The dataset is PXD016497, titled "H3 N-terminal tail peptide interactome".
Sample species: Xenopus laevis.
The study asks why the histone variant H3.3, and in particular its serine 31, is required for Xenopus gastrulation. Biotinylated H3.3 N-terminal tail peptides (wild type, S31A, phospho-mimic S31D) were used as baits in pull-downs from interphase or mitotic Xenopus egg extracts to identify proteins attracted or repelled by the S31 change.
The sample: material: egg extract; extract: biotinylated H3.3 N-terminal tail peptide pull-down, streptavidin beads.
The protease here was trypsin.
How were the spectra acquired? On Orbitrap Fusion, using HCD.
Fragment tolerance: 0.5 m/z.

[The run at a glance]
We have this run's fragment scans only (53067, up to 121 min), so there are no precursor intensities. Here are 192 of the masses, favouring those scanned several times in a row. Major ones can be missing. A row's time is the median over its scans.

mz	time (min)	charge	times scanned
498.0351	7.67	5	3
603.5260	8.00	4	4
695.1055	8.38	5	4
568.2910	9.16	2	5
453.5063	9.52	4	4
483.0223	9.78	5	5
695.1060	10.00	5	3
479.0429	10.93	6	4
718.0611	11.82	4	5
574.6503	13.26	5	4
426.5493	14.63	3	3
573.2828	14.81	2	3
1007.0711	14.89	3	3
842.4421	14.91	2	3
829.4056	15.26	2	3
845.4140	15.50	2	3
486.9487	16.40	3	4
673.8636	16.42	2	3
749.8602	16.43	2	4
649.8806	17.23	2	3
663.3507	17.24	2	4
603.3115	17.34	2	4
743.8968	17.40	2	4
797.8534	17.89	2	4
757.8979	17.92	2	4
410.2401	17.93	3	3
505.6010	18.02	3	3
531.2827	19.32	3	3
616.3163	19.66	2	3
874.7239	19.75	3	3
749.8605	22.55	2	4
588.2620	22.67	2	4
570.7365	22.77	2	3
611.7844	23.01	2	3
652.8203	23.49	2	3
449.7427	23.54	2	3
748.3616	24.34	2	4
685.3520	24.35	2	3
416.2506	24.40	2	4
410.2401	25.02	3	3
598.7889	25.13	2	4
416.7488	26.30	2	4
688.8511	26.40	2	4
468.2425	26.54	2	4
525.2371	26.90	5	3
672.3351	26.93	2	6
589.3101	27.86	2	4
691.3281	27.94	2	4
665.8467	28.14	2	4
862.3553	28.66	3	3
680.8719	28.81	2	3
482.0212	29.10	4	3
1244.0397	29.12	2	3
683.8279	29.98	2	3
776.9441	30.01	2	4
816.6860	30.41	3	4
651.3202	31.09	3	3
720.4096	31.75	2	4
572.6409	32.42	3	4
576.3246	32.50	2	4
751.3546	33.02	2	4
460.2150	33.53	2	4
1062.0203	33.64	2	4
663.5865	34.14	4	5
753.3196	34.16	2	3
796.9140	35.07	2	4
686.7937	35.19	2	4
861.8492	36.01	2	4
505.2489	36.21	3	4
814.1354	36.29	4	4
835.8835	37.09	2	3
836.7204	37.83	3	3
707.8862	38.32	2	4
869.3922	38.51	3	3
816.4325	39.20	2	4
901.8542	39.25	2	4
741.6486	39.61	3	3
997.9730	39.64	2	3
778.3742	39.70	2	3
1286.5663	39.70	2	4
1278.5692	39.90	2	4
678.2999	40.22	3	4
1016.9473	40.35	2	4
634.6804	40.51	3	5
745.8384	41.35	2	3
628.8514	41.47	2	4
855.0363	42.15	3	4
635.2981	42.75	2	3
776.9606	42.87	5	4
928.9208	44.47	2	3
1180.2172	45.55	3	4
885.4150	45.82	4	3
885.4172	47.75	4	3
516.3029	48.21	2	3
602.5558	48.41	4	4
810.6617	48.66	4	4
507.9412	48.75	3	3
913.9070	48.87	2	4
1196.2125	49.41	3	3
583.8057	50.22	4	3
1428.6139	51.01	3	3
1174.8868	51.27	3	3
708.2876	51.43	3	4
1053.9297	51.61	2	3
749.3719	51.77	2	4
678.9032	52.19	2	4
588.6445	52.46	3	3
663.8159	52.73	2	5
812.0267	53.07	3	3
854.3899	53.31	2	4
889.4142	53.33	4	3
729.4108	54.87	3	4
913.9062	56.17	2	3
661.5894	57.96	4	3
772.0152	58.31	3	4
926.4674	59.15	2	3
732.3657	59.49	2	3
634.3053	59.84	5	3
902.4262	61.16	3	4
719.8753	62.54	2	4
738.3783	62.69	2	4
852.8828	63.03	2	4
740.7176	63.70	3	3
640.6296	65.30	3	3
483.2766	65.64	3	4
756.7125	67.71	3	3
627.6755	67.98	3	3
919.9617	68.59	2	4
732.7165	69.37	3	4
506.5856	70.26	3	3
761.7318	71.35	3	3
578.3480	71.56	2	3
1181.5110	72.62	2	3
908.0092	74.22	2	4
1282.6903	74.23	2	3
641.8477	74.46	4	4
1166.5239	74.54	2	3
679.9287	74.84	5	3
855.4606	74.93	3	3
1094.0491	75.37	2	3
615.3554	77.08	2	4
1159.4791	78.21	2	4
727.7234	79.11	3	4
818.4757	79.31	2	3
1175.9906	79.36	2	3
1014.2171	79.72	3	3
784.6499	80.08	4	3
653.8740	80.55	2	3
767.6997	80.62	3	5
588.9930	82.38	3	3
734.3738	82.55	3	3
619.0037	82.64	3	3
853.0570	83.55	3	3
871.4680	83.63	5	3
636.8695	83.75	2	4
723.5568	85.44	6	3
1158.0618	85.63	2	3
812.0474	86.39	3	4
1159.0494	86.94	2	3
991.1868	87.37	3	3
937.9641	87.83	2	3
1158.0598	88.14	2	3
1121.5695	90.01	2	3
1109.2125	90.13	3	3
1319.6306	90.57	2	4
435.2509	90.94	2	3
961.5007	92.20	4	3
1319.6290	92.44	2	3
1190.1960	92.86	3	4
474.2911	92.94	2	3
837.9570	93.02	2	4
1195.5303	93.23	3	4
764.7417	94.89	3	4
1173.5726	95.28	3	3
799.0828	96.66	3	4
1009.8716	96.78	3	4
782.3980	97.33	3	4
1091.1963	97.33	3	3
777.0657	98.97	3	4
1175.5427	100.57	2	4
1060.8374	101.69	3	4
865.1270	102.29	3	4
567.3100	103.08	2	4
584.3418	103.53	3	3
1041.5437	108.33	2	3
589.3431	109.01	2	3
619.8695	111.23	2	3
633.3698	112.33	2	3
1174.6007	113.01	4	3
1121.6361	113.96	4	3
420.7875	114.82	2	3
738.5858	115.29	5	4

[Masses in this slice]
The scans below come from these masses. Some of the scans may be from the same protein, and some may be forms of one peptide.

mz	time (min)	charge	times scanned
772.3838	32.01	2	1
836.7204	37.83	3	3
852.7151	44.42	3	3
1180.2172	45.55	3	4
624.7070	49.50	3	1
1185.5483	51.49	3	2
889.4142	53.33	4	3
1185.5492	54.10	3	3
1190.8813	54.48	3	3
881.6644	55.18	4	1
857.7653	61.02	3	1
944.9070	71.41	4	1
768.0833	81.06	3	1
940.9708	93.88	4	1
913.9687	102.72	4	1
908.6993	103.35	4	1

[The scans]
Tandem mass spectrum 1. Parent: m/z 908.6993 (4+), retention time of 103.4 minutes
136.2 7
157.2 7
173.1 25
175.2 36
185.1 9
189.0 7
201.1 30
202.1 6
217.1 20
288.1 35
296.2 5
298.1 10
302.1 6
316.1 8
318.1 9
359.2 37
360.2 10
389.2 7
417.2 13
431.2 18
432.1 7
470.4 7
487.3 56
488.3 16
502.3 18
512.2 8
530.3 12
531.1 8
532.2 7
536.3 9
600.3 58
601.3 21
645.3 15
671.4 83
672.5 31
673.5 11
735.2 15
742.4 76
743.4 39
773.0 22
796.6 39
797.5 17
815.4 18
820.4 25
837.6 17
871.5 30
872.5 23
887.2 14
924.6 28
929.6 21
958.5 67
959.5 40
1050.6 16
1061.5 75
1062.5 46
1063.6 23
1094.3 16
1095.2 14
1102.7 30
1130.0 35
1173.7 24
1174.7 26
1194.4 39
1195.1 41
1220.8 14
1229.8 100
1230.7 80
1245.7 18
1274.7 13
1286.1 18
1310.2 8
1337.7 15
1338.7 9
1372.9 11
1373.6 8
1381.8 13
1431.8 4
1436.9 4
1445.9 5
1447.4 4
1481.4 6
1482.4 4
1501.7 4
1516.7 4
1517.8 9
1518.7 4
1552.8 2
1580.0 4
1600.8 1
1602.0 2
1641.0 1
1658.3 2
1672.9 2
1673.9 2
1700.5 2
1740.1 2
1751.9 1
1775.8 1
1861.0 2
Best candidate: LSDDVDLEQVANETHGHVGADLAALCSEAALQAIR (0.99)
From: Transitional endoplasmic reticulum ATPase (vcp, P23787)
Fragment ions: 175.2 -> y_1+, 288.1 -> y_2+, 359.2 -> y_3+, 487.3 -> y_4+, 600.3 -> y_5+, 671.4 -> y_6+, 742.4 -> y_7+, 871.5 -> y_8+, 958.5 -> y_9+, 1061.5 -> y_10+, 1174.7 -> y_11+, 1245.7 -> y_12+, 1672.9 -> y_17+, 1102.7 -> y_22++, 1373.6 -> y_27++, 1173.7 -> y_34+++, 201.1 -> b_2+, 316.1 -> b_3+, 431.2 -> b_4+, 530.3 -> b_5+, 645.3 -> b_6+, 887.2 -> b_8+, 1194.4 -> b_23++, 796.6 -> b_23+++, 1229.8 -> b_24++, 820.4 -> b_24+++, 1286.1 -> b_25++, 1337.7 -> b_26++, 1445.9 -> b_28++, 1481.4 -> b_29++, 1516.7 -> b_30++, 157.2 -> y_1-H2O+, 470.4 -> y_4-NH3+, 298.1 -> b_3-H2O+, 512.2 -> b_5-H2O+, 173.1 -> a_2+, 502.3 -> a_5+, 1501.7 -> a_14+, 773.0 -> y_15++ or b_22+++, 360.2 -> y_3+ M+1, 432.1 -> b_4+ M+1, 488.3 -> y_4+ M+1, 601.3 -> y_5+ M+1, 672.5 -> y_6+ M+1, 743.4 -> y_7+ M+1, 959.5 -> y_9+ M+1, 1062.5 -> y_10+ M+1, 1673.9 -> y_17+ M+1

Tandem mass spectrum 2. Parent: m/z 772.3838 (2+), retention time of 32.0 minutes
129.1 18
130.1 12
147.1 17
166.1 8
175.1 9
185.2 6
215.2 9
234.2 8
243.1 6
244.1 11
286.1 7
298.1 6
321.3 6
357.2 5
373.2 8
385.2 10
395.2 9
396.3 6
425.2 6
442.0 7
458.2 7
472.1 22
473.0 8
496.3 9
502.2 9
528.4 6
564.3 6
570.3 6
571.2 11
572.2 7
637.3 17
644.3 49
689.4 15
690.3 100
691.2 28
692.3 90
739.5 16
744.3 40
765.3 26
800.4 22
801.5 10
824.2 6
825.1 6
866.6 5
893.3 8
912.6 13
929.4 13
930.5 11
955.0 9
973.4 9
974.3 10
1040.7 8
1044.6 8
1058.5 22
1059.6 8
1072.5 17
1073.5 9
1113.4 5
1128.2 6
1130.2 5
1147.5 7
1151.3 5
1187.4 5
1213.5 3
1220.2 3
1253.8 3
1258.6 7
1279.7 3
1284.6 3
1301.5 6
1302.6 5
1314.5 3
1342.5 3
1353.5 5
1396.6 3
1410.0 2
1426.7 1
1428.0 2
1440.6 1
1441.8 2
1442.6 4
Best candidate: LENEEEGVPSTAIR (0.99)
From: Cyclin-dependent kinase 1-A (cdk1-a, P35567) (or a close relative)
Fragment ions: 175.1 -> y_1+, 644.3 -> y_6+, 800.4 -> y_8+, 929.4 -> y_9+, 1058.5 -> y_10+, 1187.4 -> y_11+, 1301.5 -> y_12+, 243.1 -> b_2+, 357.2 -> b_3+, 744.3 -> b_6+, 1284.6 -> y_12-NH3+, 215.2 -> a_2+, 458.2 -> a_4+, 801.5 -> y_8+ M+1, 1059.6 -> y_10+ M+1, 1302.6 -> y_12+ M+1

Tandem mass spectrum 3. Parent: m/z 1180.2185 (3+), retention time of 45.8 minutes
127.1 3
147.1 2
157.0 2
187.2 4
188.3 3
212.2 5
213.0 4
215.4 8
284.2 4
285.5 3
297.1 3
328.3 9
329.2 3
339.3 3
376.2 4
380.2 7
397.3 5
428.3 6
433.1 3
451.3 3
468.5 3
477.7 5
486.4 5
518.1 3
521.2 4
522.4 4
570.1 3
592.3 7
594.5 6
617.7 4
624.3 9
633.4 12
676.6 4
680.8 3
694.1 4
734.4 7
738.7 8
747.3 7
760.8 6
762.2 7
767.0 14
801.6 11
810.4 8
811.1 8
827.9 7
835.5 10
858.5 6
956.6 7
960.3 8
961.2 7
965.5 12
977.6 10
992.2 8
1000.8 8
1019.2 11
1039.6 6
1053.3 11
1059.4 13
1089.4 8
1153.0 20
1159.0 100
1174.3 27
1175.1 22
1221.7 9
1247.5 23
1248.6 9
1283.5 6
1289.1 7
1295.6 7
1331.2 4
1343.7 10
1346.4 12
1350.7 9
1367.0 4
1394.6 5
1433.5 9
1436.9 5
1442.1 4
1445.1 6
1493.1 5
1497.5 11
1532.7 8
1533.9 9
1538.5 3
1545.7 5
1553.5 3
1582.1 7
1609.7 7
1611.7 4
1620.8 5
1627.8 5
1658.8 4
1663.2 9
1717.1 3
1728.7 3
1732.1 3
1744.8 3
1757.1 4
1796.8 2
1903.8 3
Best candidate: TLLEGEESRM(ox)SGECAPNVSVSVSTSHTTISGGGSR (0.90)
From: Keratin, type II cytoskeletal 1 (KRT1, P04264, Homo sapiens) (or a close relative), a common contaminant
Fragment ions: 376.2 -> y_4+, 433.1 -> y_5+, 633.4 -> y_7+, 734.4 -> y_8+, 835.5 -> y_9+, 1059.4 -> y_11+, 1247.5 -> y_13+, 624.3 -> y_13++, 1346.4 -> y_14+, 1433.5 -> y_15+, 1532.7 -> y_16+, 767.0 -> y_16++, 810.4 -> y_17++, 965.5 -> y_20++, 1000.8 -> y_21++, 1663.2 -> y_33++, 328.3 -> b_3+, 1538.5 -> b_14+, 1609.7 -> b_15+, 1053.3 -> b_20++, 1582.1 -> b_31++, 157.0 -> y_1-H2O+, 801.6 -> y_17-H2O++, 1343.7 -> b_26-H2O++, 187.2 -> a_2+, 1174.3 -> precursor-H2O+++, 1248.6 -> y_13+ M+1

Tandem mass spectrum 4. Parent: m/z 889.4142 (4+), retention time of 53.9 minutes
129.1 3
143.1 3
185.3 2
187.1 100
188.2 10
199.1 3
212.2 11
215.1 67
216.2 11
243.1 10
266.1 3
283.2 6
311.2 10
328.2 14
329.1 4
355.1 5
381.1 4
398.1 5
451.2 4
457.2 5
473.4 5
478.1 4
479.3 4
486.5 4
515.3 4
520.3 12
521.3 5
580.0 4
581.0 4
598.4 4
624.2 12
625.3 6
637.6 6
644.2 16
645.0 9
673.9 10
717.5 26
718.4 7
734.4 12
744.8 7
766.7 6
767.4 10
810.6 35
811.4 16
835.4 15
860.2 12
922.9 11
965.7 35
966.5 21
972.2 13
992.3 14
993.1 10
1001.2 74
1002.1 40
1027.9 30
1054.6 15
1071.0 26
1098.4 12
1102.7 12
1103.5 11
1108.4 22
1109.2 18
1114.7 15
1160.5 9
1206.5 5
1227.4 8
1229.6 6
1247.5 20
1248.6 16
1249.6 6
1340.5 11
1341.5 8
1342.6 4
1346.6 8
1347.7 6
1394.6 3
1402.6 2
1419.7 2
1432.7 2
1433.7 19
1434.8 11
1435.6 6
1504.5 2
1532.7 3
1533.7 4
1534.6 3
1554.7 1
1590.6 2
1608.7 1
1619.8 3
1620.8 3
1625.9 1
Against scan 3, the neutral mass is about 15.99 Da heavier. The peaks in common include scan 3's y_13+, y_13++, y_14+, y_15+, y_16+, y_17++, y_20++ and y_21++. Shifted by that mass: scan 3's b_14+ to 1554.7.
Best candidate: TLLEGEESRMSGEC(diox)APNVSVSVSTSHTTISGGGSR (0.75); else TLLEGEESRM(diox)SGECAPNVSVSVSTSHTTISGGGSR (0.10); else another sequence or form (0.15)
Localization is not certain.
From: Keratin, type II cytoskeletal 1 (KRT1, P04264, Homo sapiens) (or a close relative), a common contaminant
Fragment ions for the leading candidate: 520.3 -> y_6+, 734.4 -> y_8+, 835.4 -> y_9+, 1160.5 -> y_12+, 1247.5 -> y_13+, 624.2 -> y_13++, 1346.6 -> y_14+, 673.9 -> y_14++, 1433.7 -> y_15+, 717.5 -> y_15++, 1532.7 -> y_16+, 1619.8 -> y_17+, 810.6 -> y_17++, 860.2 -> y_18++, 965.7 -> y_20++, 644.2 -> y_20+++, 1001.2 -> y_21++, 215.1 -> b_2+, 328.2 -> b_3+, 457.2 -> b_4+, 1554.7 -> b_14+, 1229.6 -> y_13-H2O+, 311.2 -> b_3-NH3+, 187.1 -> a_2+, 521.3 -> y_6+ M+1, 1347.7 -> y_14+ M+1, 1434.8 -> y_15+ M+1, 1533.7 -> y_16+ M+1, 1620.8 -> y_17+ M+1

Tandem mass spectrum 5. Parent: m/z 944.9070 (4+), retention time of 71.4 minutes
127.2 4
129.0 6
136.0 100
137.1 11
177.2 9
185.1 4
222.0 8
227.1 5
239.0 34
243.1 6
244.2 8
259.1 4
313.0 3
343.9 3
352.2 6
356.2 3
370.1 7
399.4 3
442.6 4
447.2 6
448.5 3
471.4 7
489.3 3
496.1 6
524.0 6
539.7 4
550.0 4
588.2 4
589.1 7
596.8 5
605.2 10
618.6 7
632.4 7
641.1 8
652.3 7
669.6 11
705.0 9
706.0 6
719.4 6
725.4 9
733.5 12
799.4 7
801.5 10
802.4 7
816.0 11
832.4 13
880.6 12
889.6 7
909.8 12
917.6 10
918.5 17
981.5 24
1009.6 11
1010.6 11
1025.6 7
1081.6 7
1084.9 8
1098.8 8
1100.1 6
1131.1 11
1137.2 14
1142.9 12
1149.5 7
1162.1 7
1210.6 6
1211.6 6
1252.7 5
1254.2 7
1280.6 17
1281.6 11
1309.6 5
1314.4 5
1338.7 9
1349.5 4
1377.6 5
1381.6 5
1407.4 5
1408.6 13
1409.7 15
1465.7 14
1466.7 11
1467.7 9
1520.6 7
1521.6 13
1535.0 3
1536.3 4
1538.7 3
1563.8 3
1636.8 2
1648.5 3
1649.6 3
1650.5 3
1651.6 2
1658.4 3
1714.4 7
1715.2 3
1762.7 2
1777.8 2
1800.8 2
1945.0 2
Best candidate: GFGSFRFPAGGQAGAGPSQGAGGGSDGSHFTEEEDDLYG (0.99)
From: a variant or close relative of Transitional endoplasmic reticulum ATPase (vcp, P23787)
Fragment ions: 239.0 -> y_2+, 352.2 -> y_3+, 496.1 -> b_5+, 652.3 -> b_6+, 799.4 -> b_7+, 1081.6 -> b_11+, 605.2 -> b_12++, 641.1 -> b_13++, 669.6 -> b_14++, 1408.6 -> b_15+, 705.0 -> b_15++, 1465.7 -> b_16+, 733.5 -> b_16++, 1777.8 -> b_19+, 889.6 -> b_19++, 1010.6 -> b_23++, 244.2 -> b_3-H2O+, 880.6 -> b_19-H2O++, 1131.1 -> b_26-H2O++, 177.2 -> a_2+, 1280.6 -> b_13+ or b_29++, 136.0 -> immonium Y, 1466.7 -> b_16+ M+1

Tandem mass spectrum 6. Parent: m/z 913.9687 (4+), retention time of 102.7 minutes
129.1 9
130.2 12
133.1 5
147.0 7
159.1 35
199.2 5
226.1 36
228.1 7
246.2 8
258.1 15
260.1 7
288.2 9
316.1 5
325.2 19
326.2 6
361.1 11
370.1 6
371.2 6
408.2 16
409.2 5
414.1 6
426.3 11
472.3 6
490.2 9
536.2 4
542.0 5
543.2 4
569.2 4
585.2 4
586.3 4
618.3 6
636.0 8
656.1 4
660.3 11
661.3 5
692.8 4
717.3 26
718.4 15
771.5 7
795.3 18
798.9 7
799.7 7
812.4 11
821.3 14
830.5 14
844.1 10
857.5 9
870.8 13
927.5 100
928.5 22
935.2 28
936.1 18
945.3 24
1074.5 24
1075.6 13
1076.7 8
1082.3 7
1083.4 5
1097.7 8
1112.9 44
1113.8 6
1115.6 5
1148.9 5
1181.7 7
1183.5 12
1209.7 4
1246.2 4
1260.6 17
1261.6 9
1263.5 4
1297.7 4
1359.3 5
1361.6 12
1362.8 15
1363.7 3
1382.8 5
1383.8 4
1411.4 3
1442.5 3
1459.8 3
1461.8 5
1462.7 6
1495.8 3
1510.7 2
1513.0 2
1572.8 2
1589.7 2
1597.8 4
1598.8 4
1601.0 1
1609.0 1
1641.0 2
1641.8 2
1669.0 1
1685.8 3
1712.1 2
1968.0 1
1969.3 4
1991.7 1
Best candidate: WALSQSNPSALRETVVEVPQVTWEDIGGLEDVK (0.99)
From: Transitional endoplasmic reticulum ATPase (vcp, P23787)
Fragment ions: 147.0 -> y_1+, 246.2 -> y_2+, 361.1 -> y_3+, 490.2 -> y_4+, 660.3 -> y_6+, 717.3 -> y_7+, 830.5 -> y_8+, 945.3 -> y_9+, 1074.5 -> y_10+, 1260.6 -> y_11+, 1361.6 -> y_12+, 1685.8 -> y_15+, 258.1 -> b_2+, 371.2 -> b_3+, 771.5 -> b_14++, 821.3 -> b_15++, 870.8 -> b_16++, 935.2 -> b_17++, 1968.0 -> b_18+, 129.1 -> y_1-H2O+, 228.1 -> y_2-H2O+, 472.3 -> y_4-H2O+, 585.2 -> y_5-H2O+, 812.4 -> y_8-H2O+, 569.2 -> b_5-NH3+, 1459.8 -> b_26-H2O++, 159.1 -> immonium W, 661.3 -> y_6+ M+1, 718.4 -> y_7+ M+1, 1075.6 -> y_10+ M+1, 1261.6 -> y_11+ M+1

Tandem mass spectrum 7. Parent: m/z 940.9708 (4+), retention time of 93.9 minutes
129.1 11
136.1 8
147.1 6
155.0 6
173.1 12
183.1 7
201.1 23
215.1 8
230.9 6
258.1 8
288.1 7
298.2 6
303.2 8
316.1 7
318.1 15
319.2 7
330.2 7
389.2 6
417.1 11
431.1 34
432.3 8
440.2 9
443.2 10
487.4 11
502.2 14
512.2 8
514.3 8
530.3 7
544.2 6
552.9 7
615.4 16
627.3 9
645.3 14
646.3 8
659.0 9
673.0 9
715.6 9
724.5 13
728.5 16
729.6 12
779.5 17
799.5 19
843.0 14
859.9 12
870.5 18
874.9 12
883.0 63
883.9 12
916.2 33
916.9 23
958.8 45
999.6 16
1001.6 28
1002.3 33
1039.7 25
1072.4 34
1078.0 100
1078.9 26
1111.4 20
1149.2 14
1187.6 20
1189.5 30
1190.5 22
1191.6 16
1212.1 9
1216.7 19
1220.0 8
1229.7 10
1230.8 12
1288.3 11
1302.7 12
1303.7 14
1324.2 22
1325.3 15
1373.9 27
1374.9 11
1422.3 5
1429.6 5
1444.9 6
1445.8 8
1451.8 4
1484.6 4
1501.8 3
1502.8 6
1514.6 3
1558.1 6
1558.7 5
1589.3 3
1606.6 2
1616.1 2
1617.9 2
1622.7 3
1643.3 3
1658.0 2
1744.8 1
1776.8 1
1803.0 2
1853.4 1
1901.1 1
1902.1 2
Best candidate: LSDDVDLEQVANETHGHVGADLAALCSEAALQAIRK at M+1 (0.85); else another sequence or form (0.15)
From: Transitional endoplasmic reticulum ATPase (vcp, P23787)
Fragment ions: 147.1 -> y_1+, 303.2 -> y_2+, 487.4 -> y_4+, 615.4 -> y_5+, 728.5 -> y_6+, 799.5 -> y_7+, 870.5 -> y_8+, 999.6 -> y_9+, 1189.5 -> y_11+, 1302.7 -> y_12+, 1373.9 -> y_13+, 1444.9 -> y_14+, 779.5 -> y_15++, 1288.3 -> y_25++, 883.0 -> y_26+++, 916.2 -> y_27+++, 958.8 -> y_28+++, 1001.6 -> y_29+++, 1558.7 -> y_30++, 1616.1 -> y_31++, 1078.0 -> y_31+++, 1149.2 -> y_33+++, 1187.6 -> y_34+++, 201.1 -> b_2+, 316.1 -> b_3+, 431.1 -> b_4+, 530.3 -> b_5+, 645.3 -> b_6+, 673.0 -> b_19+++, 1229.7 -> b_24++, 1445.8 -> b_28++, 129.1 -> y_1-H2O+, 183.1 -> b_2-H2O+, 298.2 -> b_3-H2O+, 512.2 -> b_5-H2O+, 627.3 -> b_6-H2O+, 173.1 -> a_2+, 288.1 -> a_3+, 502.2 -> a_5+, 432.3 -> b_4+ M+1, 1190.5 -> y_11+ M+1, 1374.9 -> y_13+ M+1

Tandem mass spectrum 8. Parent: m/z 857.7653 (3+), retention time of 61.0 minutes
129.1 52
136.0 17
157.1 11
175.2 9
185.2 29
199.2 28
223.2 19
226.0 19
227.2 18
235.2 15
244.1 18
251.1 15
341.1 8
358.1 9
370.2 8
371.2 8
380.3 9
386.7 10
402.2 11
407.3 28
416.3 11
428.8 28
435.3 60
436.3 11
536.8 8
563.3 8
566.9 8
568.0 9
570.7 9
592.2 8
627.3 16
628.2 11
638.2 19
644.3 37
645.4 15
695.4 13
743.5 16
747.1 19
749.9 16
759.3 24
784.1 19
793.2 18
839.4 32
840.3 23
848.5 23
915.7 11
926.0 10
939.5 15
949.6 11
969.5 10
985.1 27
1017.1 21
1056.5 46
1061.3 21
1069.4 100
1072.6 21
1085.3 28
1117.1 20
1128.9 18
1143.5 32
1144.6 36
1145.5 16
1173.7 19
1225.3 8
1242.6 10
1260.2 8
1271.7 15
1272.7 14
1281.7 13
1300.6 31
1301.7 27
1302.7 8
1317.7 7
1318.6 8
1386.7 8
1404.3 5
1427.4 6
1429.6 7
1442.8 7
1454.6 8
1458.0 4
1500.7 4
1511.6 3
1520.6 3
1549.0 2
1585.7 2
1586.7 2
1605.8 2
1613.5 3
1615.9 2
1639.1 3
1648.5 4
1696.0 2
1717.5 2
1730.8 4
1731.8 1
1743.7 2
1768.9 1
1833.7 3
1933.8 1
Best candidate: ALLHPYFDDLDKSSLPDNQIRN (0.99)
From: Cyclin-dependent kinase 1-A (cdk1-a, P35567)
Fragment ions: 402.2 -> y_3+, 644.3 -> y_5+, 759.3 -> y_6+, 380.3 -> y_6++, 428.8 -> y_7++, 969.5 -> y_8+, 1056.5 -> y_9+, 1143.5 -> y_10+, 1271.7 -> y_11+, 1386.7 -> y_12+, 1069.4 -> y_18++, 185.2 -> b_2+, 435.3 -> b_4+, 695.4 -> b_6+, 1072.6 -> b_9+, 536.8 -> b_9++, 1300.6 -> b_11+, 839.4 -> y_7-NH3+, 1585.7 -> b_14-NH3+, 157.1 -> a_2+, 407.3 -> a_4+, 627.3 -> y_5-NH3+ or y_11-H2O++, 939.5 -> b_8-H2O+ or y_16++, 136.0 -> immonium Y, 436.3 -> b_4+ M+1, 645.4 -> y_5+ M+1, 1272.7 -> y_11+ M+1, 1301.7 -> b_11+ M+1, 1586.7 -> b_14-NH3+ M+1

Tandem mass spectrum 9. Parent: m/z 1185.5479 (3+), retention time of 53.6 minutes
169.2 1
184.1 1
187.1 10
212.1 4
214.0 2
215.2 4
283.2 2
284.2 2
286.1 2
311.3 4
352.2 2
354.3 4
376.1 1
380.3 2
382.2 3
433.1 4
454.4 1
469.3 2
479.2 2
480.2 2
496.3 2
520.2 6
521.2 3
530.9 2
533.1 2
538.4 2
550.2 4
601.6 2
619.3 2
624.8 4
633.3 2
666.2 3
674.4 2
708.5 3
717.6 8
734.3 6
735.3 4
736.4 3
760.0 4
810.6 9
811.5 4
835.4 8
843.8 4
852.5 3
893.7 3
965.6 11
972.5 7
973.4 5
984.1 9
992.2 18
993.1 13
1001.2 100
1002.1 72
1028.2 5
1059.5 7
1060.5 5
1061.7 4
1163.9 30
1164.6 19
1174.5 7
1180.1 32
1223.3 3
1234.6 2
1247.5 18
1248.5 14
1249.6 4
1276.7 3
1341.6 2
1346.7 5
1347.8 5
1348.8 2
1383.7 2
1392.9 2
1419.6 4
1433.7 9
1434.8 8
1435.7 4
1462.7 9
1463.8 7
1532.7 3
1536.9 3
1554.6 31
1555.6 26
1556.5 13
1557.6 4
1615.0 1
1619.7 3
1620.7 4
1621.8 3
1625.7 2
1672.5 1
Compared with scan 3, this peptide measures about 15.99 Da heavier. Shared peaks include scan 3's y_11+, y_13+, y_14+, y_15+, y_16+, y_17++, y_20++ and y_21++. Moved by the same mass: that scan's b_14+ to 1554.6.
Best candidate: TLLEGEESRMSGEC(diox)APNVSVSVSTSHTTISGGGSR (0.75); else TLLEGEESRM(diox)SGECAPNVSVSVSTSHTTISGGGSR (0.10); else another sequence or form (0.15)
Localization is not certain.
From: Keratin, type II cytoskeletal 1 (KRT1, P04264, Homo sapiens) (or a close relative), a common contaminant
Fragment ions for the leading candidate: 433.1 -> y_5+, 520.2 -> y_6+, 633.3 -> y_7+, 734.3 -> y_8+, 835.4 -> y_9+, 972.5 -> y_10+, 1059.5 -> y_11+, 1247.5 -> y_13+, 1346.7 -> y_14+, 1433.7 -> y_15+, 717.6 -> y_15++, 1532.7 -> y_16+, 1619.7 -> y_17+, 810.6 -> y_17++, 965.6 -> y_20++, 1001.2 -> y_21++, 215.2 -> b_2+, 1419.6 -> b_13+, 1554.6 -> b_14+, 992.2 -> y_21-H2O++, 187.1 -> a_2+, 973.4 -> y_10+ M+1, 1060.5 -> y_11+ M+1, 1347.8 -> y_14+ M+1, 1434.8 -> y_15+ M+1, 1555.6 -> b_14+ M+1, 1620.7 -> y_17+ M+1

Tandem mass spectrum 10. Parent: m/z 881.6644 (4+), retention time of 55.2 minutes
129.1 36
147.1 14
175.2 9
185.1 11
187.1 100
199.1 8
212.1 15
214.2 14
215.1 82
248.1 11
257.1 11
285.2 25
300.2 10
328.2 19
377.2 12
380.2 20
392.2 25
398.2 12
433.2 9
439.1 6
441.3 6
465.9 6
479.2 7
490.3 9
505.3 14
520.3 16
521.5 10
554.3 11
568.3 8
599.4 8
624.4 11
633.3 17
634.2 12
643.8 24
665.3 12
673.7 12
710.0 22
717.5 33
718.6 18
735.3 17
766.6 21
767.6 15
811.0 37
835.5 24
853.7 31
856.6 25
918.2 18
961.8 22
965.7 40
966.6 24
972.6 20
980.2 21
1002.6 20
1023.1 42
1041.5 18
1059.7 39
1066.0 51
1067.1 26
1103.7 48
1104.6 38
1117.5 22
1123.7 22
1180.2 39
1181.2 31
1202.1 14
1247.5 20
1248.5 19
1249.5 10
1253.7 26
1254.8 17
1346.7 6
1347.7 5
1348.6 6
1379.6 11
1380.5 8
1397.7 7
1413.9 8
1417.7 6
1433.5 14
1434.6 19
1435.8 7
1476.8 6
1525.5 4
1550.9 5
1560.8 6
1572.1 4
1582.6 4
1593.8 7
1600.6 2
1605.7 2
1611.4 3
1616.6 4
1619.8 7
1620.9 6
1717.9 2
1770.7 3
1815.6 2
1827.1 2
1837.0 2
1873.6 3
Best candidate: TLLEGEESRMSGECAPN(deam)VSVSVSTSHTTISGGGSR (0.30); else TLLEGEESRMSGECAPNVSVSVSTSHTTISGGGSR at M+1 (0.15); else another sequence or form (0.55)
A deamidated peptide is hard to tell from a heavier isotope of the unmodified one.
From: Keratin, type II cytoskeletal 1 (KRT1, P04264, Homo sapiens) (or a close relative), a common contaminant, if the peptide is right
Fragment ions for the leading candidate: 175.2 -> y_1+, 433.2 -> y_5+, 520.3 -> y_6+, 633.3 -> y_7+, 835.5 -> y_9+, 972.6 -> y_10+, 1059.7 -> y_11+, 1247.5 -> y_13+, 624.4 -> y_13++, 1346.7 -> y_14+, 1619.8 -> y_17+, 215.1 -> b_2+, 328.2 -> b_3+, 1593.8 -> b_15+, 1041.5 -> y_11-H2O+, 1525.5 -> y_31-H2O++, 187.1 -> a_2+, 300.2 -> a_3+, 717.5 -> y_15++ or y_8-NH3+, 1117.5 -> y_23++ or b_34+++, 1248.5 -> y_13+ M+1, 1347.7 -> y_14+ M+1, 1620.9 -> y_17+ M+1

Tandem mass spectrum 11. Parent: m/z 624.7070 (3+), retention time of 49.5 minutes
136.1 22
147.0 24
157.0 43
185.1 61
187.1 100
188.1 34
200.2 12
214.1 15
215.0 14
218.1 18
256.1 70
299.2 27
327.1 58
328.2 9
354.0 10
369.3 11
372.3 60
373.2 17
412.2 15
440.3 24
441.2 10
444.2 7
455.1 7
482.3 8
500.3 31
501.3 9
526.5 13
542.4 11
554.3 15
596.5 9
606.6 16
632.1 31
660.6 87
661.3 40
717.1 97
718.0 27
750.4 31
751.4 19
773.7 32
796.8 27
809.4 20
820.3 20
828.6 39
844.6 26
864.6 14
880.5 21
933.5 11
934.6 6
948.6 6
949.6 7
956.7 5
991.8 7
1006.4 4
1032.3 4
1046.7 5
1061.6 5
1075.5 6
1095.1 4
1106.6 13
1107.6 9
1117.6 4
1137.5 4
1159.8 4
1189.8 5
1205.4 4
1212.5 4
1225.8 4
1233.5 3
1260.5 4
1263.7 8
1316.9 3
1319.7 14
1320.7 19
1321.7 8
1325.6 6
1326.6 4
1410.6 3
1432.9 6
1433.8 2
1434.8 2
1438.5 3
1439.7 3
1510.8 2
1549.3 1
Best candidate: IAAAILGGVDQIHIKPGAK (0.99)
From: rRNA 2'-O-methyltransferase fibrillarin (fbl.L, A0A8J0T448)
Fragment ions: 147.0 -> y_1+, 218.1 -> y_2+, 372.3 -> y_4+, 187.1 -> y_4++, 500.3 -> y_5+, 750.4 -> y_7+, 1106.6 -> y_10+, 554.3 -> y_10++, 632.1 -> y_12++, 1319.7 -> y_13+, 660.6 -> y_13++, 1432.9 -> y_14+, 717.1 -> y_14++, 773.7 -> y_15++, 809.4 -> y_16++, 844.6 -> y_17++, 880.5 -> y_18++, 185.1 -> b_2+, 256.1 -> b_3+, 327.1 -> b_4+, 440.3 -> b_5+, 482.3 -> y_5-H2O+, 157.0 -> a_2+, 299.2 -> a_4+, 412.2 -> a_5+, 373.2 -> y_4+ M+1, 501.3 -> y_5+ M+1, 751.4 -> y_7+ M+1, 1107.6 -> y_10+ M+1, 1433.8 -> y_14+ M+1

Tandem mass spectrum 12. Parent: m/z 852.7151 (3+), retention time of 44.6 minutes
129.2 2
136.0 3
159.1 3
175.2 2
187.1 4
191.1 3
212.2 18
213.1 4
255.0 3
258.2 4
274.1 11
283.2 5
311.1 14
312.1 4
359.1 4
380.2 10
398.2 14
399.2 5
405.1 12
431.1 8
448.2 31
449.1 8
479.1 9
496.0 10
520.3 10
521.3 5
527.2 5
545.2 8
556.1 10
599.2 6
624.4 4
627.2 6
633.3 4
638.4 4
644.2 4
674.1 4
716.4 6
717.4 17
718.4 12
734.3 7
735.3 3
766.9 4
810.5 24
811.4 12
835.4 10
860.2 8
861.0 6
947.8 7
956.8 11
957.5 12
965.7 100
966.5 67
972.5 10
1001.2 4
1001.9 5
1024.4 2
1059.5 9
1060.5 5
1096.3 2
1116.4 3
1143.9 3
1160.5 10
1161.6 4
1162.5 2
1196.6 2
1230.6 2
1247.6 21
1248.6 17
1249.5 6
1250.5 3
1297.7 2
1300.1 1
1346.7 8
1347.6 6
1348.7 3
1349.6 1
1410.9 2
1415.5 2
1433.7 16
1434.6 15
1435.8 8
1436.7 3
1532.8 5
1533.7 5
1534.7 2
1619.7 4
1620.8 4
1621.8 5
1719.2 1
Compared with scan 3, this peptide measures about 982.51 Da lighter. The peaks in common include scan 3's y_13++, y_14+, y_15+, y_16+, y_16++, y_17++, y_20++ and y_21++. Moved by the same mass: that scan's b_14+ to 556.1 (b_5+ here), b_15+ to 627.2 (b_6+ here).
Best candidate: M(ox)SGEC(diox)APNVSVSVSTSHTTISGGGSR (0.85); else another sequence or form (0.15)
From: Keratin, type II cytoskeletal 1 (KRT1, P04264, Homo sapiens) (or a close relative), a common contaminant
Fragment ions: 175.2 -> y_1+, 520.3 -> y_6+, 633.3 -> y_7+, 734.3 -> y_8+, 835.4 -> y_9+, 972.5 -> y_10+, 1059.5 -> y_11+, 1160.5 -> y_12+, 1247.6 -> y_13+, 624.4 -> y_13++, 1346.7 -> y_14+, 674.1 -> y_14++, 1433.7 -> y_15+, 717.4 -> y_15++, 1532.8 -> y_16+, 766.9 -> y_16++, 1619.7 -> y_17+, 810.5 -> y_17++, 860.2 -> y_18++, 965.7 -> y_20++, 1001.2 -> y_21++, 556.1 -> b_5+, 627.2 -> b_6+, 359.1 -> y_4-NH3+, 716.4 -> y_8-H2O+, 274.1 -> b_3-H2O+, 599.2 -> a_6+, 735.3 -> y_8+ M+1, 1060.5 -> y_11+ M+1, 1248.6 -> y_13+ M+1, 1347.6 -> y_14+ M+1, 1434.6 -> y_15+ M+1, 1533.7 -> y_16+ M+1, 1620.8 -> y_17+ M+1

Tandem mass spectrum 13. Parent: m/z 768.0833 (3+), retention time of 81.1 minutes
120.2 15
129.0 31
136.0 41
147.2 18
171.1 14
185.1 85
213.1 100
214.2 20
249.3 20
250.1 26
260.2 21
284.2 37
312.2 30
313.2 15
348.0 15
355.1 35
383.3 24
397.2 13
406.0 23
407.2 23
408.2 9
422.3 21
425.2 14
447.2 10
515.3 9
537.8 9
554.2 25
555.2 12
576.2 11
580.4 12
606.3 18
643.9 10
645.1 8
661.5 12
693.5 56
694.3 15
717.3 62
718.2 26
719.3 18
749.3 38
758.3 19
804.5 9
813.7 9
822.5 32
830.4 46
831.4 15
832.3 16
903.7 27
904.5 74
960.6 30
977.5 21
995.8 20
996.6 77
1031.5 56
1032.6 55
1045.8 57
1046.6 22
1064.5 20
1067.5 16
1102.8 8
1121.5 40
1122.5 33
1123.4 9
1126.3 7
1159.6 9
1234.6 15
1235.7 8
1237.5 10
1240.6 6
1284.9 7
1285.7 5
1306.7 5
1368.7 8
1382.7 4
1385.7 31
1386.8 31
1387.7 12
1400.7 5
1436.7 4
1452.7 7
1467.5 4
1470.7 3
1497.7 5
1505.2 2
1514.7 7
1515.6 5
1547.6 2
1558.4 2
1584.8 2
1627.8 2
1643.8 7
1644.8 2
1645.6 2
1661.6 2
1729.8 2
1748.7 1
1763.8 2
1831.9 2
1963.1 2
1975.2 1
Best candidate: VLVALYEEPEKPNNALDFLK (0.98)
From: c-Myc-binding protein (mycbp.L, A0A974HXW9)
Fragment ions: 147.2 -> y_1+, 260.2 -> y_2+, 1031.5 -> y_9+, 1159.6 -> y_10+, 580.4 -> y_10++, 1385.7 -> y_12+, 693.5 -> y_12++, 1514.7 -> y_13+, 758.3 -> y_13++, 1643.8 -> y_14+, 822.5 -> y_14++, 903.7 -> y_15++, 960.6 -> y_16++, 995.8 -> y_17++, 1045.8 -> y_18++, 213.1 -> b_2+, 312.2 -> b_3+, 383.3 -> b_4+, 1368.7 -> b_12+, 129.0 -> y_1-H2O+, 1497.7 -> y_13-NH3+, 185.1 -> a_2+, 284.2 -> a_3+, 120.2 -> immonium F, 136.0 -> immonium Y, 1386.8 -> y_12+ M+1, 1515.6 -> y_13+ M+1, 1644.8 -> y_14+ M+1

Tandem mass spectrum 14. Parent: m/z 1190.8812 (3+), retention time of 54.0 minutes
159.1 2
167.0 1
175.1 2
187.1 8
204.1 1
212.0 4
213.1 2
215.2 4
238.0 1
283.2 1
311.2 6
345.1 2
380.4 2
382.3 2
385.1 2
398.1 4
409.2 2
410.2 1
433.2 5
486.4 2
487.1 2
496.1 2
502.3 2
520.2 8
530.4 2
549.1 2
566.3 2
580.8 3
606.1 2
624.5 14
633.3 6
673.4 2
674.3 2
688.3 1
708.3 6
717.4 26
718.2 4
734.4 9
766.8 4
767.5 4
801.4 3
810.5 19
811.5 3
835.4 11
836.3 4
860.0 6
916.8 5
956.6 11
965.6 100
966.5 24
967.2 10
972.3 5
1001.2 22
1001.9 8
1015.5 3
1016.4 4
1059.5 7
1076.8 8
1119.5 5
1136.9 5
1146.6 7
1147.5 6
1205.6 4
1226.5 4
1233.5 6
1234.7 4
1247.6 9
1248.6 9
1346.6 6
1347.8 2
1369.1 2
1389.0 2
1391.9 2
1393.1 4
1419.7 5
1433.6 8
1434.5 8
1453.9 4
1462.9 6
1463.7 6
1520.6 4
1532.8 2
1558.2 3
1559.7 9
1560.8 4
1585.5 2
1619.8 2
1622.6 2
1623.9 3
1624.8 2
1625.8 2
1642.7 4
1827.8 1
Against scan 3, this peptide measures about 31.99 Da heavier. Recurring here: that scan's y_13++, y_14+, y_15+, y_16+, y_16++, y_17++, y_20++ and y_21++.
Best candidate: TLLEGEESRMSGEC(triox)APNVSVSVSTSHTTISGGGSR (0.90)
From: Keratin, type II cytoskeletal 1 (KRT1, P04264, Homo sapiens) (or a close relative), a common contaminant
Fragment ions: 175.1 -> y_1+, 433.2 -> y_5+, 520.2 -> y_6+, 633.3 -> y_7+, 734.4 -> y_8+, 835.4 -> y_9+, 972.3 -> y_10+, 1059.5 -> y_11+, 530.4 -> y_11++, 580.8 -> y_12++, 1247.6 -> y_13+, 624.5 -> y_13++, 1346.6 -> y_14+, 1433.6 -> y_15+, 717.4 -> y_15++, 1532.8 -> y_16+, 766.8 -> y_16++, 1619.8 -> y_17+, 810.5 -> y_17++, 860.0 -> y_18++, 965.6 -> y_20++, 1001.2 -> y_21++, 215.2 -> b_2+, 1015.5 -> b_9+, 1146.6 -> b_10+, 1233.5 -> b_11+, 1419.7 -> b_13+, 502.3 -> y_6-H2O+, 801.4 -> y_17-H2O++, 956.6 -> y_20-H2O++, 187.1 -> a_2+, 1205.6 -> a_11+, 836.3 -> y_9+ M+1, 1234.7 -> b_11+ M+1, 1248.6 -> y_13+ M+1, 1347.8 -> y_14+ M+1, 1434.5 -> y_15+ M+1

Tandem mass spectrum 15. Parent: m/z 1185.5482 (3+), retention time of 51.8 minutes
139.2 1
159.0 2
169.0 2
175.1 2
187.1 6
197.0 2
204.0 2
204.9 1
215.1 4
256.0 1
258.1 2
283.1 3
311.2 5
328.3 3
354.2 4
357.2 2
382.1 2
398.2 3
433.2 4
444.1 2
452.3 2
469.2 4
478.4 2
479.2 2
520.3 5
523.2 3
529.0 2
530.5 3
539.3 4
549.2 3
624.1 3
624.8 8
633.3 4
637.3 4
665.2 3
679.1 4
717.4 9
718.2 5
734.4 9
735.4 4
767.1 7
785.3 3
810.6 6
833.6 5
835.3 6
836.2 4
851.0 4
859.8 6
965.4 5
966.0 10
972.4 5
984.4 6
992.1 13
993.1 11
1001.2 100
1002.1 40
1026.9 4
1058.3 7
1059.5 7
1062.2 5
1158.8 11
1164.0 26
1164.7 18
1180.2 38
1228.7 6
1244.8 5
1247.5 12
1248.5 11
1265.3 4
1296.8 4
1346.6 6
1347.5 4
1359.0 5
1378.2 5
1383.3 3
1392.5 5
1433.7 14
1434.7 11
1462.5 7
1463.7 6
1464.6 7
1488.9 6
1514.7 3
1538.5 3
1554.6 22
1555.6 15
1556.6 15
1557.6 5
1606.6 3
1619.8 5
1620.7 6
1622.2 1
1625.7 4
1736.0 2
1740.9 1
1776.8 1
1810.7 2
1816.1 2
Relative to scan 3, this peptide measures about 15.99 Da heavier. The peaks in common include that scan's y_8+, y_9+, y_11+, y_14+, y_15+, y_17++, y_20++ and y_21++. Shifted by that mass: scan 3's b_14+ to 1554.6, b_15+ to 1625.7.
Best candidate: TLLEGEESRM(diox)SGECAPNVSVSVSTSHTTISGGGSR (0.50); else TLLEGEESRMSGEC(diox)APNVSVSVSTSHTTISGGGSR (0.30); else another sequence or form (0.20)
Localization is not certain.
From: Keratin, type II cytoskeletal 1 (KRT1, P04264, Homo sapiens) (or a close relative), a common contaminant, if the peptide is right
Fragment ions for the leading candidate: 175.1 -> y_1+, 433.2 -> y_5+, 520.3 -> y_6+, 633.3 -> y_7+, 734.4 -> y_8+, 835.3 -> y_9+, 972.4 -> y_10+, 1059.5 -> y_11+, 1346.6 -> y_14+, 1433.7 -> y_15+, 1619.8 -> y_17+, 810.6 -> y_17++, 859.8 -> y_18++, 965.4 -> y_20++, 1001.2 -> y_21++, 215.1 -> b_2+, 328.3 -> b_3+, 1554.6 -> b_14+, 1625.7 -> b_15+, 1514.7 -> y_16-H2O+, 992.1 -> y_21-H2O++, 187.1 -> a_2+, 717.4 -> y_8-NH3+ or y_15++, 1247.5 -> y_13+ or b_11-H2O+, 735.4 -> y_8+ M+1, 836.2 -> y_9+ M+1, 1347.5 -> y_14+ M+1, 1434.7 -> y_15+ M+1, 1555.6 -> b_14+ M+1, 1620.7 -> y_17+ M+1

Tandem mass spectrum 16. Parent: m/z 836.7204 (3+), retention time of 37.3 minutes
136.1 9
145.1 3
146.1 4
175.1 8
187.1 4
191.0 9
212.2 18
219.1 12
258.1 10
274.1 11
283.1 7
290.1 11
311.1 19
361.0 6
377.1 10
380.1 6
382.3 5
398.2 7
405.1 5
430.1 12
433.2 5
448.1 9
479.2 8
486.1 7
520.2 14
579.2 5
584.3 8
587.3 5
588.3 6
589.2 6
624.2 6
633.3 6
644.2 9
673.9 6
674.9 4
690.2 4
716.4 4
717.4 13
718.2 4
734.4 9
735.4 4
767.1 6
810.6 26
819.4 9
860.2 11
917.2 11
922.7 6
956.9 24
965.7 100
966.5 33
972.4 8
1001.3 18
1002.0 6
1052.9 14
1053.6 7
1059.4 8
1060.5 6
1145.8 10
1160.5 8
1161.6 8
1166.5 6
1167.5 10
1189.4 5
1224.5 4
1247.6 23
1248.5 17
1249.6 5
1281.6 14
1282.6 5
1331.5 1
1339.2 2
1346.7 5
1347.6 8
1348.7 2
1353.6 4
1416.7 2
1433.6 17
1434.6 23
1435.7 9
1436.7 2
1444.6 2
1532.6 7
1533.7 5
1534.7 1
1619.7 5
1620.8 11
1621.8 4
Compared with scan 12, this peptide measures about 47.98 Da lighter. The peaks in common include scan 12's y_15+, y_16+, y_16++, y_17+, y_17++, y_18++, y_20++ and y_21++. Shifted by that mass: scan 12's b_6+ to 579.2.
Best candidate: MSGECAPNVSVSVSTSHTTISGGGSR (0.99)
From: Keratin, type II cytoskeletal 1 (KRT1, P04264, Homo sapiens) (or a close relative), a common contaminant
Fragment ions: 175.1 -> y_1+, 433.2 -> y_5+, 520.2 -> y_6+, 633.3 -> y_7+, 734.4 -> y_8+, 972.4 -> y_10+, 1059.4 -> y_11+, 1160.5 -> y_12+, 1247.6 -> y_13+, 624.2 -> y_13++, 1346.7 -> y_14+, 673.9 -> y_14++, 1433.6 -> y_15+, 1532.6 -> y_16+, 767.1 -> y_16++, 1619.7 -> y_17+, 810.6 -> y_17++, 860.2 -> y_18++, 917.2 -> y_19++, 965.7 -> y_20++, 644.2 -> y_20+++, 1001.3 -> y_21++, 1052.9 -> y_22++, 1145.8 -> y_24++, 1189.4 -> y_25++, 219.1 -> b_2+, 405.1 -> b_4+, 579.2 -> b_6+, 290.1 -> b_6++, 1167.5 -> b_25++, 1416.7 -> y_15-NH3+, 258.1 -> b_3-H2O+, 1331.5 -> b_14-NH3+, 191.0 -> a_2+, 377.1 -> a_4+, 717.4 -> y_15++ or y_8-NH3+, 956.9 -> y_20-NH3++ or y_20-H2O++, 735.4 -> y_8+ M+1, 1060.5 -> y_11+ M+1, 1161.6 -> y_12+ M+1, 1248.5 -> y_13+ M+1, 1533.7 -> y_16+ M+1

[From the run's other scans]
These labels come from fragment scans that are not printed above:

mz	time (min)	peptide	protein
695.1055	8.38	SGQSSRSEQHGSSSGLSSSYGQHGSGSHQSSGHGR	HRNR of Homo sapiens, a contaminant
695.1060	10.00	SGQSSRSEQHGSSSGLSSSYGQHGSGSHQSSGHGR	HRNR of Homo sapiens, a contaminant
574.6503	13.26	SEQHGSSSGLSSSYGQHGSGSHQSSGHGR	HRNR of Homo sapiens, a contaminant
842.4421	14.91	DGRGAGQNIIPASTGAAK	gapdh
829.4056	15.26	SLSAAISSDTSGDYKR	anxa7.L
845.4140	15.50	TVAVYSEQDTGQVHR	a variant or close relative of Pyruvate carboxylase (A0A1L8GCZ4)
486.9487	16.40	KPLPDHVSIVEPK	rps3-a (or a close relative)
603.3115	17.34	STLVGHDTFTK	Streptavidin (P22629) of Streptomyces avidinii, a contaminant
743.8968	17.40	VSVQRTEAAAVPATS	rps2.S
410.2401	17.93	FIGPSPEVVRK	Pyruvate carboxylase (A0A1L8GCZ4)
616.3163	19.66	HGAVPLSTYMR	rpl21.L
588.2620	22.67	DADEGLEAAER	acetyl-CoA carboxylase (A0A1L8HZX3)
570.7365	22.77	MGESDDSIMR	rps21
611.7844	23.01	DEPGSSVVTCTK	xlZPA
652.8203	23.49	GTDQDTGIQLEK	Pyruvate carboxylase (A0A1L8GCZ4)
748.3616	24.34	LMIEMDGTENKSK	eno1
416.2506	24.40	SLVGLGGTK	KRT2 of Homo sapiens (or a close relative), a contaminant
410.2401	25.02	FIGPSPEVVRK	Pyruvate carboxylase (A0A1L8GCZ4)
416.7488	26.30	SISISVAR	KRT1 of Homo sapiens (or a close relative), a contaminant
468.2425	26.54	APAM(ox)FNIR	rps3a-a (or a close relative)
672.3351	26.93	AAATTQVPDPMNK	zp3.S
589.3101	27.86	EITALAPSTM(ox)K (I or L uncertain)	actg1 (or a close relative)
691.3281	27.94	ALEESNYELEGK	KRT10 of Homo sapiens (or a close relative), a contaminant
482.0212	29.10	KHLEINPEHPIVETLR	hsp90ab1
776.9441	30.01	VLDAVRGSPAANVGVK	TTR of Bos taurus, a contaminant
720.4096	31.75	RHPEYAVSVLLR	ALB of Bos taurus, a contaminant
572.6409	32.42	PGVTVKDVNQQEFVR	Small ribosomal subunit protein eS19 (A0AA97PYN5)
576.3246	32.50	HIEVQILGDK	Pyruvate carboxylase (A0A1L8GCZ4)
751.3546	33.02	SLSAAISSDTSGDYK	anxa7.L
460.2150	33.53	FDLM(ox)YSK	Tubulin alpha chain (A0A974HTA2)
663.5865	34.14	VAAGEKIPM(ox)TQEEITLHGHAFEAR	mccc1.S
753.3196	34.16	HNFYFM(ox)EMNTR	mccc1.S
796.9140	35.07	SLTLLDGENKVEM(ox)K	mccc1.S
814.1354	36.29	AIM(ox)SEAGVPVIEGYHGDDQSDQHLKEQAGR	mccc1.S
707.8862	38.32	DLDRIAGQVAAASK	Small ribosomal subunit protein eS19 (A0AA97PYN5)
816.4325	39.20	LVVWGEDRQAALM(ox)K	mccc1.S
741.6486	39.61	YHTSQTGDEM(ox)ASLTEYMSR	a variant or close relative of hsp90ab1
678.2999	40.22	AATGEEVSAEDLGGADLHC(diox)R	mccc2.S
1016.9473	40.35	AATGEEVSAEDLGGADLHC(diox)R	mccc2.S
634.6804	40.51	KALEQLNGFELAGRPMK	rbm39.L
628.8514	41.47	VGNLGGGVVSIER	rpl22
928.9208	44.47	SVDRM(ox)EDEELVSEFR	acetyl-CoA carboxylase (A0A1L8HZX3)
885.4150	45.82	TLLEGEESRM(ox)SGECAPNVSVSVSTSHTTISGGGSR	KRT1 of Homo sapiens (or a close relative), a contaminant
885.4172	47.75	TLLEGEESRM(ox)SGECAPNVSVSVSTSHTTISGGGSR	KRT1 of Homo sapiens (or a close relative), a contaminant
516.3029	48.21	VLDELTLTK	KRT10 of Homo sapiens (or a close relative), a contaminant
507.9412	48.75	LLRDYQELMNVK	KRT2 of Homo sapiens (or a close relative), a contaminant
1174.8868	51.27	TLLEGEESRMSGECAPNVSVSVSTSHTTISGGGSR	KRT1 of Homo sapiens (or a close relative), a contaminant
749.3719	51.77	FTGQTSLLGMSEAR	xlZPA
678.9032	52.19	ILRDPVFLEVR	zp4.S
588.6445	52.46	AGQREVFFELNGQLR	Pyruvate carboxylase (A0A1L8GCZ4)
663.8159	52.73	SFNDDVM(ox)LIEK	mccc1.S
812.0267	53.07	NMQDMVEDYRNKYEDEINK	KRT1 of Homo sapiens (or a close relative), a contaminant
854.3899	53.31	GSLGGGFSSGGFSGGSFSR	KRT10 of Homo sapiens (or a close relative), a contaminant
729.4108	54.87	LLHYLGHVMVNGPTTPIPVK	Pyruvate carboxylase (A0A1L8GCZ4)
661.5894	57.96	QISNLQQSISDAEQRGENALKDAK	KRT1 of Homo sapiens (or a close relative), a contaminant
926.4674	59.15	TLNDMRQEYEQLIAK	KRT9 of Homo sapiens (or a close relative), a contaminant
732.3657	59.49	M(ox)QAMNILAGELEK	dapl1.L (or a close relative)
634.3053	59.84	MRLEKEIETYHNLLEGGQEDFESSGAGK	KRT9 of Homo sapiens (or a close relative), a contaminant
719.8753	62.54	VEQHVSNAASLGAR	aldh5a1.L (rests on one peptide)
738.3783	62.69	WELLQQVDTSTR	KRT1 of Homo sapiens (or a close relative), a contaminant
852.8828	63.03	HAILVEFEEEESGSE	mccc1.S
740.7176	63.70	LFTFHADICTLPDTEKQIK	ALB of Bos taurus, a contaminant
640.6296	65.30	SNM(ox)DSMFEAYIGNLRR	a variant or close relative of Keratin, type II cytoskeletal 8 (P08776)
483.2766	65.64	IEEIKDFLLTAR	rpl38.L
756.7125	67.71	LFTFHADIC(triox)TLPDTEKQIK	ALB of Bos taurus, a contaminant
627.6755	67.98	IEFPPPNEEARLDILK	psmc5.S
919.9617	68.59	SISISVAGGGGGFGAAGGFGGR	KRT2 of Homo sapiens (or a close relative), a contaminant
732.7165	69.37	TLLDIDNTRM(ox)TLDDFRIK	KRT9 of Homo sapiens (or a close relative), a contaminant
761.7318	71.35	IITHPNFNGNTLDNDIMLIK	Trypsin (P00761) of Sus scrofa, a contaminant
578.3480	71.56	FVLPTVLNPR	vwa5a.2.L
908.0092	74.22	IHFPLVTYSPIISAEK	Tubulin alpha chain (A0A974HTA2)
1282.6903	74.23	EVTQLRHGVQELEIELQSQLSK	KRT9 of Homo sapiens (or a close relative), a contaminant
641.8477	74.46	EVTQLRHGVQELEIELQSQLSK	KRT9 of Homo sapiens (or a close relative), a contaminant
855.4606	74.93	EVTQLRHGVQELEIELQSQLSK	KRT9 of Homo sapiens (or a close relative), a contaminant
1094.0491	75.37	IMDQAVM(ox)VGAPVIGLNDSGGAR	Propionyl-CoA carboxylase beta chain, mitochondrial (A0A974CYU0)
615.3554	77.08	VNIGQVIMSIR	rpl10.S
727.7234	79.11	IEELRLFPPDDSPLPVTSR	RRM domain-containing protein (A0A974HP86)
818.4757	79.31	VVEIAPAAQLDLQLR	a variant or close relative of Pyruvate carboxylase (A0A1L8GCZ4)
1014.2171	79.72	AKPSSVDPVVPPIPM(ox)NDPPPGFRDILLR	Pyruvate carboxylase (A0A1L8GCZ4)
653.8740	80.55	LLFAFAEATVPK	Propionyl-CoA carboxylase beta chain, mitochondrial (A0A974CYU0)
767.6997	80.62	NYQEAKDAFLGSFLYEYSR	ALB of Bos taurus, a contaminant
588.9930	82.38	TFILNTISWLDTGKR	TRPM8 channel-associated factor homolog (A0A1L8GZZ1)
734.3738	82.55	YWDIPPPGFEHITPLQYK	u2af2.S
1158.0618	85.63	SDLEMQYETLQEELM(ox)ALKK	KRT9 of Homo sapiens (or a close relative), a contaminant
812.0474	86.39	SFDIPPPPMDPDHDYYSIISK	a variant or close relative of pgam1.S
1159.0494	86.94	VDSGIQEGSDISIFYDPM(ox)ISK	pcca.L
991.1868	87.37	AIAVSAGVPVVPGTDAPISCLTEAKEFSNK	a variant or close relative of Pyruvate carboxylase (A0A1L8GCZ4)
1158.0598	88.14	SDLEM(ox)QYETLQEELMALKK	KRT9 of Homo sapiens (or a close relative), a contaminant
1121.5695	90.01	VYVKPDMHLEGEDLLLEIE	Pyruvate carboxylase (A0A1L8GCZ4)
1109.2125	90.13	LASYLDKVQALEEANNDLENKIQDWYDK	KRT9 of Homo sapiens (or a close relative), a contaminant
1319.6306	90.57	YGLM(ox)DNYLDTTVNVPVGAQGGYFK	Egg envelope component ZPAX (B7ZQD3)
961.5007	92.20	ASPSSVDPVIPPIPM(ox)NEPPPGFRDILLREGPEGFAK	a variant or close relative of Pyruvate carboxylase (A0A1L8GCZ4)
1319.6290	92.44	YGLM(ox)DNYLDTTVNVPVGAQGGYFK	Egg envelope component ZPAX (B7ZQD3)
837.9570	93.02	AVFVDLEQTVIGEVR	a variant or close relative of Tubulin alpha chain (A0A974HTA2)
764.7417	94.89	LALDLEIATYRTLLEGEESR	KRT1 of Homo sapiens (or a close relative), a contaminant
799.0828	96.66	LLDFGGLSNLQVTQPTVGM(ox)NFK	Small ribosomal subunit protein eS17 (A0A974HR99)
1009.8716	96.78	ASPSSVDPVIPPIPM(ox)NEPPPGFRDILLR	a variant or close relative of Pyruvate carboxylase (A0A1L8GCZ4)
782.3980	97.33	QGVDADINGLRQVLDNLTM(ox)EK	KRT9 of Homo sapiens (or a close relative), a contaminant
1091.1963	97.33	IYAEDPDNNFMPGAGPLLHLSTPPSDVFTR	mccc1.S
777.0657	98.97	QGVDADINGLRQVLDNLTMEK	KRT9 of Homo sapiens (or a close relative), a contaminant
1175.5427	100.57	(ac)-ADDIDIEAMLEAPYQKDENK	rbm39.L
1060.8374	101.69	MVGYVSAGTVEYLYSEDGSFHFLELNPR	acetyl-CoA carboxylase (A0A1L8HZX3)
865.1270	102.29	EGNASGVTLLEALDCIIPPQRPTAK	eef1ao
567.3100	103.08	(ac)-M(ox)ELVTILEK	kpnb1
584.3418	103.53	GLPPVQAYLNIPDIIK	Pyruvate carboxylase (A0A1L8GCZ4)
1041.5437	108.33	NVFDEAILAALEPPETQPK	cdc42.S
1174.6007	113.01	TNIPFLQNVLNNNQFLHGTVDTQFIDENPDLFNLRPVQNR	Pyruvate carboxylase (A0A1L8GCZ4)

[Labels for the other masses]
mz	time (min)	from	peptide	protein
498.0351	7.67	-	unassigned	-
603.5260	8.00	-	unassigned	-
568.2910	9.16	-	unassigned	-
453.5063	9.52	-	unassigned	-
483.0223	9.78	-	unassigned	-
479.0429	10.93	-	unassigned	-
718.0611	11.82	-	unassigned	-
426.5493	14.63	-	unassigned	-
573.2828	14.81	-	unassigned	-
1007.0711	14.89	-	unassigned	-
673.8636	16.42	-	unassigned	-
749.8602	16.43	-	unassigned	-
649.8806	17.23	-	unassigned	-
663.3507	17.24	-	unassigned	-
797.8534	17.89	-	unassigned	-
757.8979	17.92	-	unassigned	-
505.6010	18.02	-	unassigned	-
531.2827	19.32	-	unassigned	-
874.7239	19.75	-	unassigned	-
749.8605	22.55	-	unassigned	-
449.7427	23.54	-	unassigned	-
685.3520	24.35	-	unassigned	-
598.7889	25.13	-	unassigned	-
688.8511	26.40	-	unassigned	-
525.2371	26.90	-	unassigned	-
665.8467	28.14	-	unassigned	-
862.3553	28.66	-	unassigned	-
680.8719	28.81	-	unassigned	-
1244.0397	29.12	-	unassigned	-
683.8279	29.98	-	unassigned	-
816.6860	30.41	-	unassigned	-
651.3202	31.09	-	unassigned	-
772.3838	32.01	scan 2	LENEEEGVPSTAIR	cdk1-a (or a close relative)
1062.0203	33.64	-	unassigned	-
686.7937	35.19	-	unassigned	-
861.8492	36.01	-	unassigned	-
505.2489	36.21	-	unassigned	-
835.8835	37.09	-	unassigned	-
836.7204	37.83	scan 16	MSGECAPNVSVSVSTSHTTISGGGSR	KRT1 of Homo sapiens (or a close relative), a contaminant
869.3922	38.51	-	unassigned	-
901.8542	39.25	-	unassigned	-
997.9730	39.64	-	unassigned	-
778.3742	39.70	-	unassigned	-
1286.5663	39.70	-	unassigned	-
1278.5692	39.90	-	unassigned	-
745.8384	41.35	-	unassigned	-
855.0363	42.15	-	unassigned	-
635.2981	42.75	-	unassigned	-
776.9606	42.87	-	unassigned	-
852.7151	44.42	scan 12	M(ox)SGEC(diox)APNVSVSVSTSHTTISGGGSR	KRT1 of Homo sapiens (or a close relative), a contaminant
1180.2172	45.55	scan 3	TLLEGEESRM(ox)SGECAPNVSVSVSTSHTTISGGGSR	KRT1 of Homo sapiens (or a close relative), a contaminant
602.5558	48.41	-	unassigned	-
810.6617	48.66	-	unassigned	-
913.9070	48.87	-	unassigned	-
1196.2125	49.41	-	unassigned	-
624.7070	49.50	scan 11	IAAAILGGVDQIHIKPGAK	fbl.L
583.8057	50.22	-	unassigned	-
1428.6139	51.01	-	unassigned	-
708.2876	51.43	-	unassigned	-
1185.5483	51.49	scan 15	TLLEGEESRM(diox)SGECAPNVSVSVSTSHTTISGGGSR (uncertain)	KRT1 of Homo sapiens (or a close relative), a contaminant, if the peptide is right
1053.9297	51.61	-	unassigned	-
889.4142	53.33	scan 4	TLLEGEESRMSGEC(diox)APNVSVSVSTSHTTISGGGSR (site uncertain)	KRT1 of Homo sapiens (or a close relative), a contaminant
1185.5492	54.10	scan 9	TLLEGEESRMSGEC(diox)APNVSVSVSTSHTTISGGGSR (site uncertain)	KRT1 of Homo sapiens (or a close relative), a contaminant
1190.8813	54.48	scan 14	TLLEGEESRMSGEC(triox)APNVSVSVSTSHTTISGGGSR	KRT1 of Homo sapiens (or a close relative), a contaminant
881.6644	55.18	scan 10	TLLEGEESRMSGECAPN(deam)VSVSVSTSHTTISGGGSR (only a guess)	KRT1 of Homo sapiens (or a close relative), a contaminant, if the peptide is right
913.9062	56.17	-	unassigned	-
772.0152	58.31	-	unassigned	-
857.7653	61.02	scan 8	ALLHPYFDDLDKSSLPDNQIRN	cdk1-a
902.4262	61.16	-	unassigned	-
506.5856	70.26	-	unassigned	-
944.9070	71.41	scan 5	GFGSFRFPAGGQAGAGPSQGAGGGSDGSHFTEEEDDLYG	a variant or close relative of vcp
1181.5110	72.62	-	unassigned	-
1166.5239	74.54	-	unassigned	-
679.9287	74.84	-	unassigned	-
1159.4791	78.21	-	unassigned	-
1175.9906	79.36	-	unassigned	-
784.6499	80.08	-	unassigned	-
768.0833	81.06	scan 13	VLVALYEEPEKPNNALDFLK	mycbp.L
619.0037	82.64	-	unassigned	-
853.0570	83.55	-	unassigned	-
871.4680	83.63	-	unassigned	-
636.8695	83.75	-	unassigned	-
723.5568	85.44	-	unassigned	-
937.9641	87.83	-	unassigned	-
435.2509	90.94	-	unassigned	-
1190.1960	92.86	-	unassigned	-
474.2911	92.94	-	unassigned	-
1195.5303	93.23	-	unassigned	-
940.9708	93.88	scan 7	LSDDVDLEQVANETHGHVGADLAALCSEAALQAIRK at M+1	vcp
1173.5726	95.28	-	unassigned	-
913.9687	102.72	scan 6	WALSQSNPSALRETVVEVPQVTWEDIGGLEDVK	vcp
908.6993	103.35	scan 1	LSDDVDLEQVANETHGHVGADLAALCSEAALQAIR	vcp
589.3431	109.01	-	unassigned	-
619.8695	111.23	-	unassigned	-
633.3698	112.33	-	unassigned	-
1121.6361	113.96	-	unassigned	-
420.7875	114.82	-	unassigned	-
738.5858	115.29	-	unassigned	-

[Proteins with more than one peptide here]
- Scans 1, 5, 6 and 7: 4 peptides of Transitional endoplasmic reticulum ATPase (vcp, P23787) or of its close relatives.
- Scans 2 and 8: 2 peptides of Cyclin-dependent kinase 1-A (cdk1-a, P35567). These scans cover residues 37-50 and 281-302 of its 302 residues. 1 of the peptides could also come from a close relative.
- Scans 3, 4, 9, 12, 14 and 16: 2 peptides of Keratin, type II cytoskeletal 1 (KRT1, P04264, Homo sapiens), a common contaminant. These scans cover residues 484-518 of its 644 residues. Scans 10 and 15 may belong here too.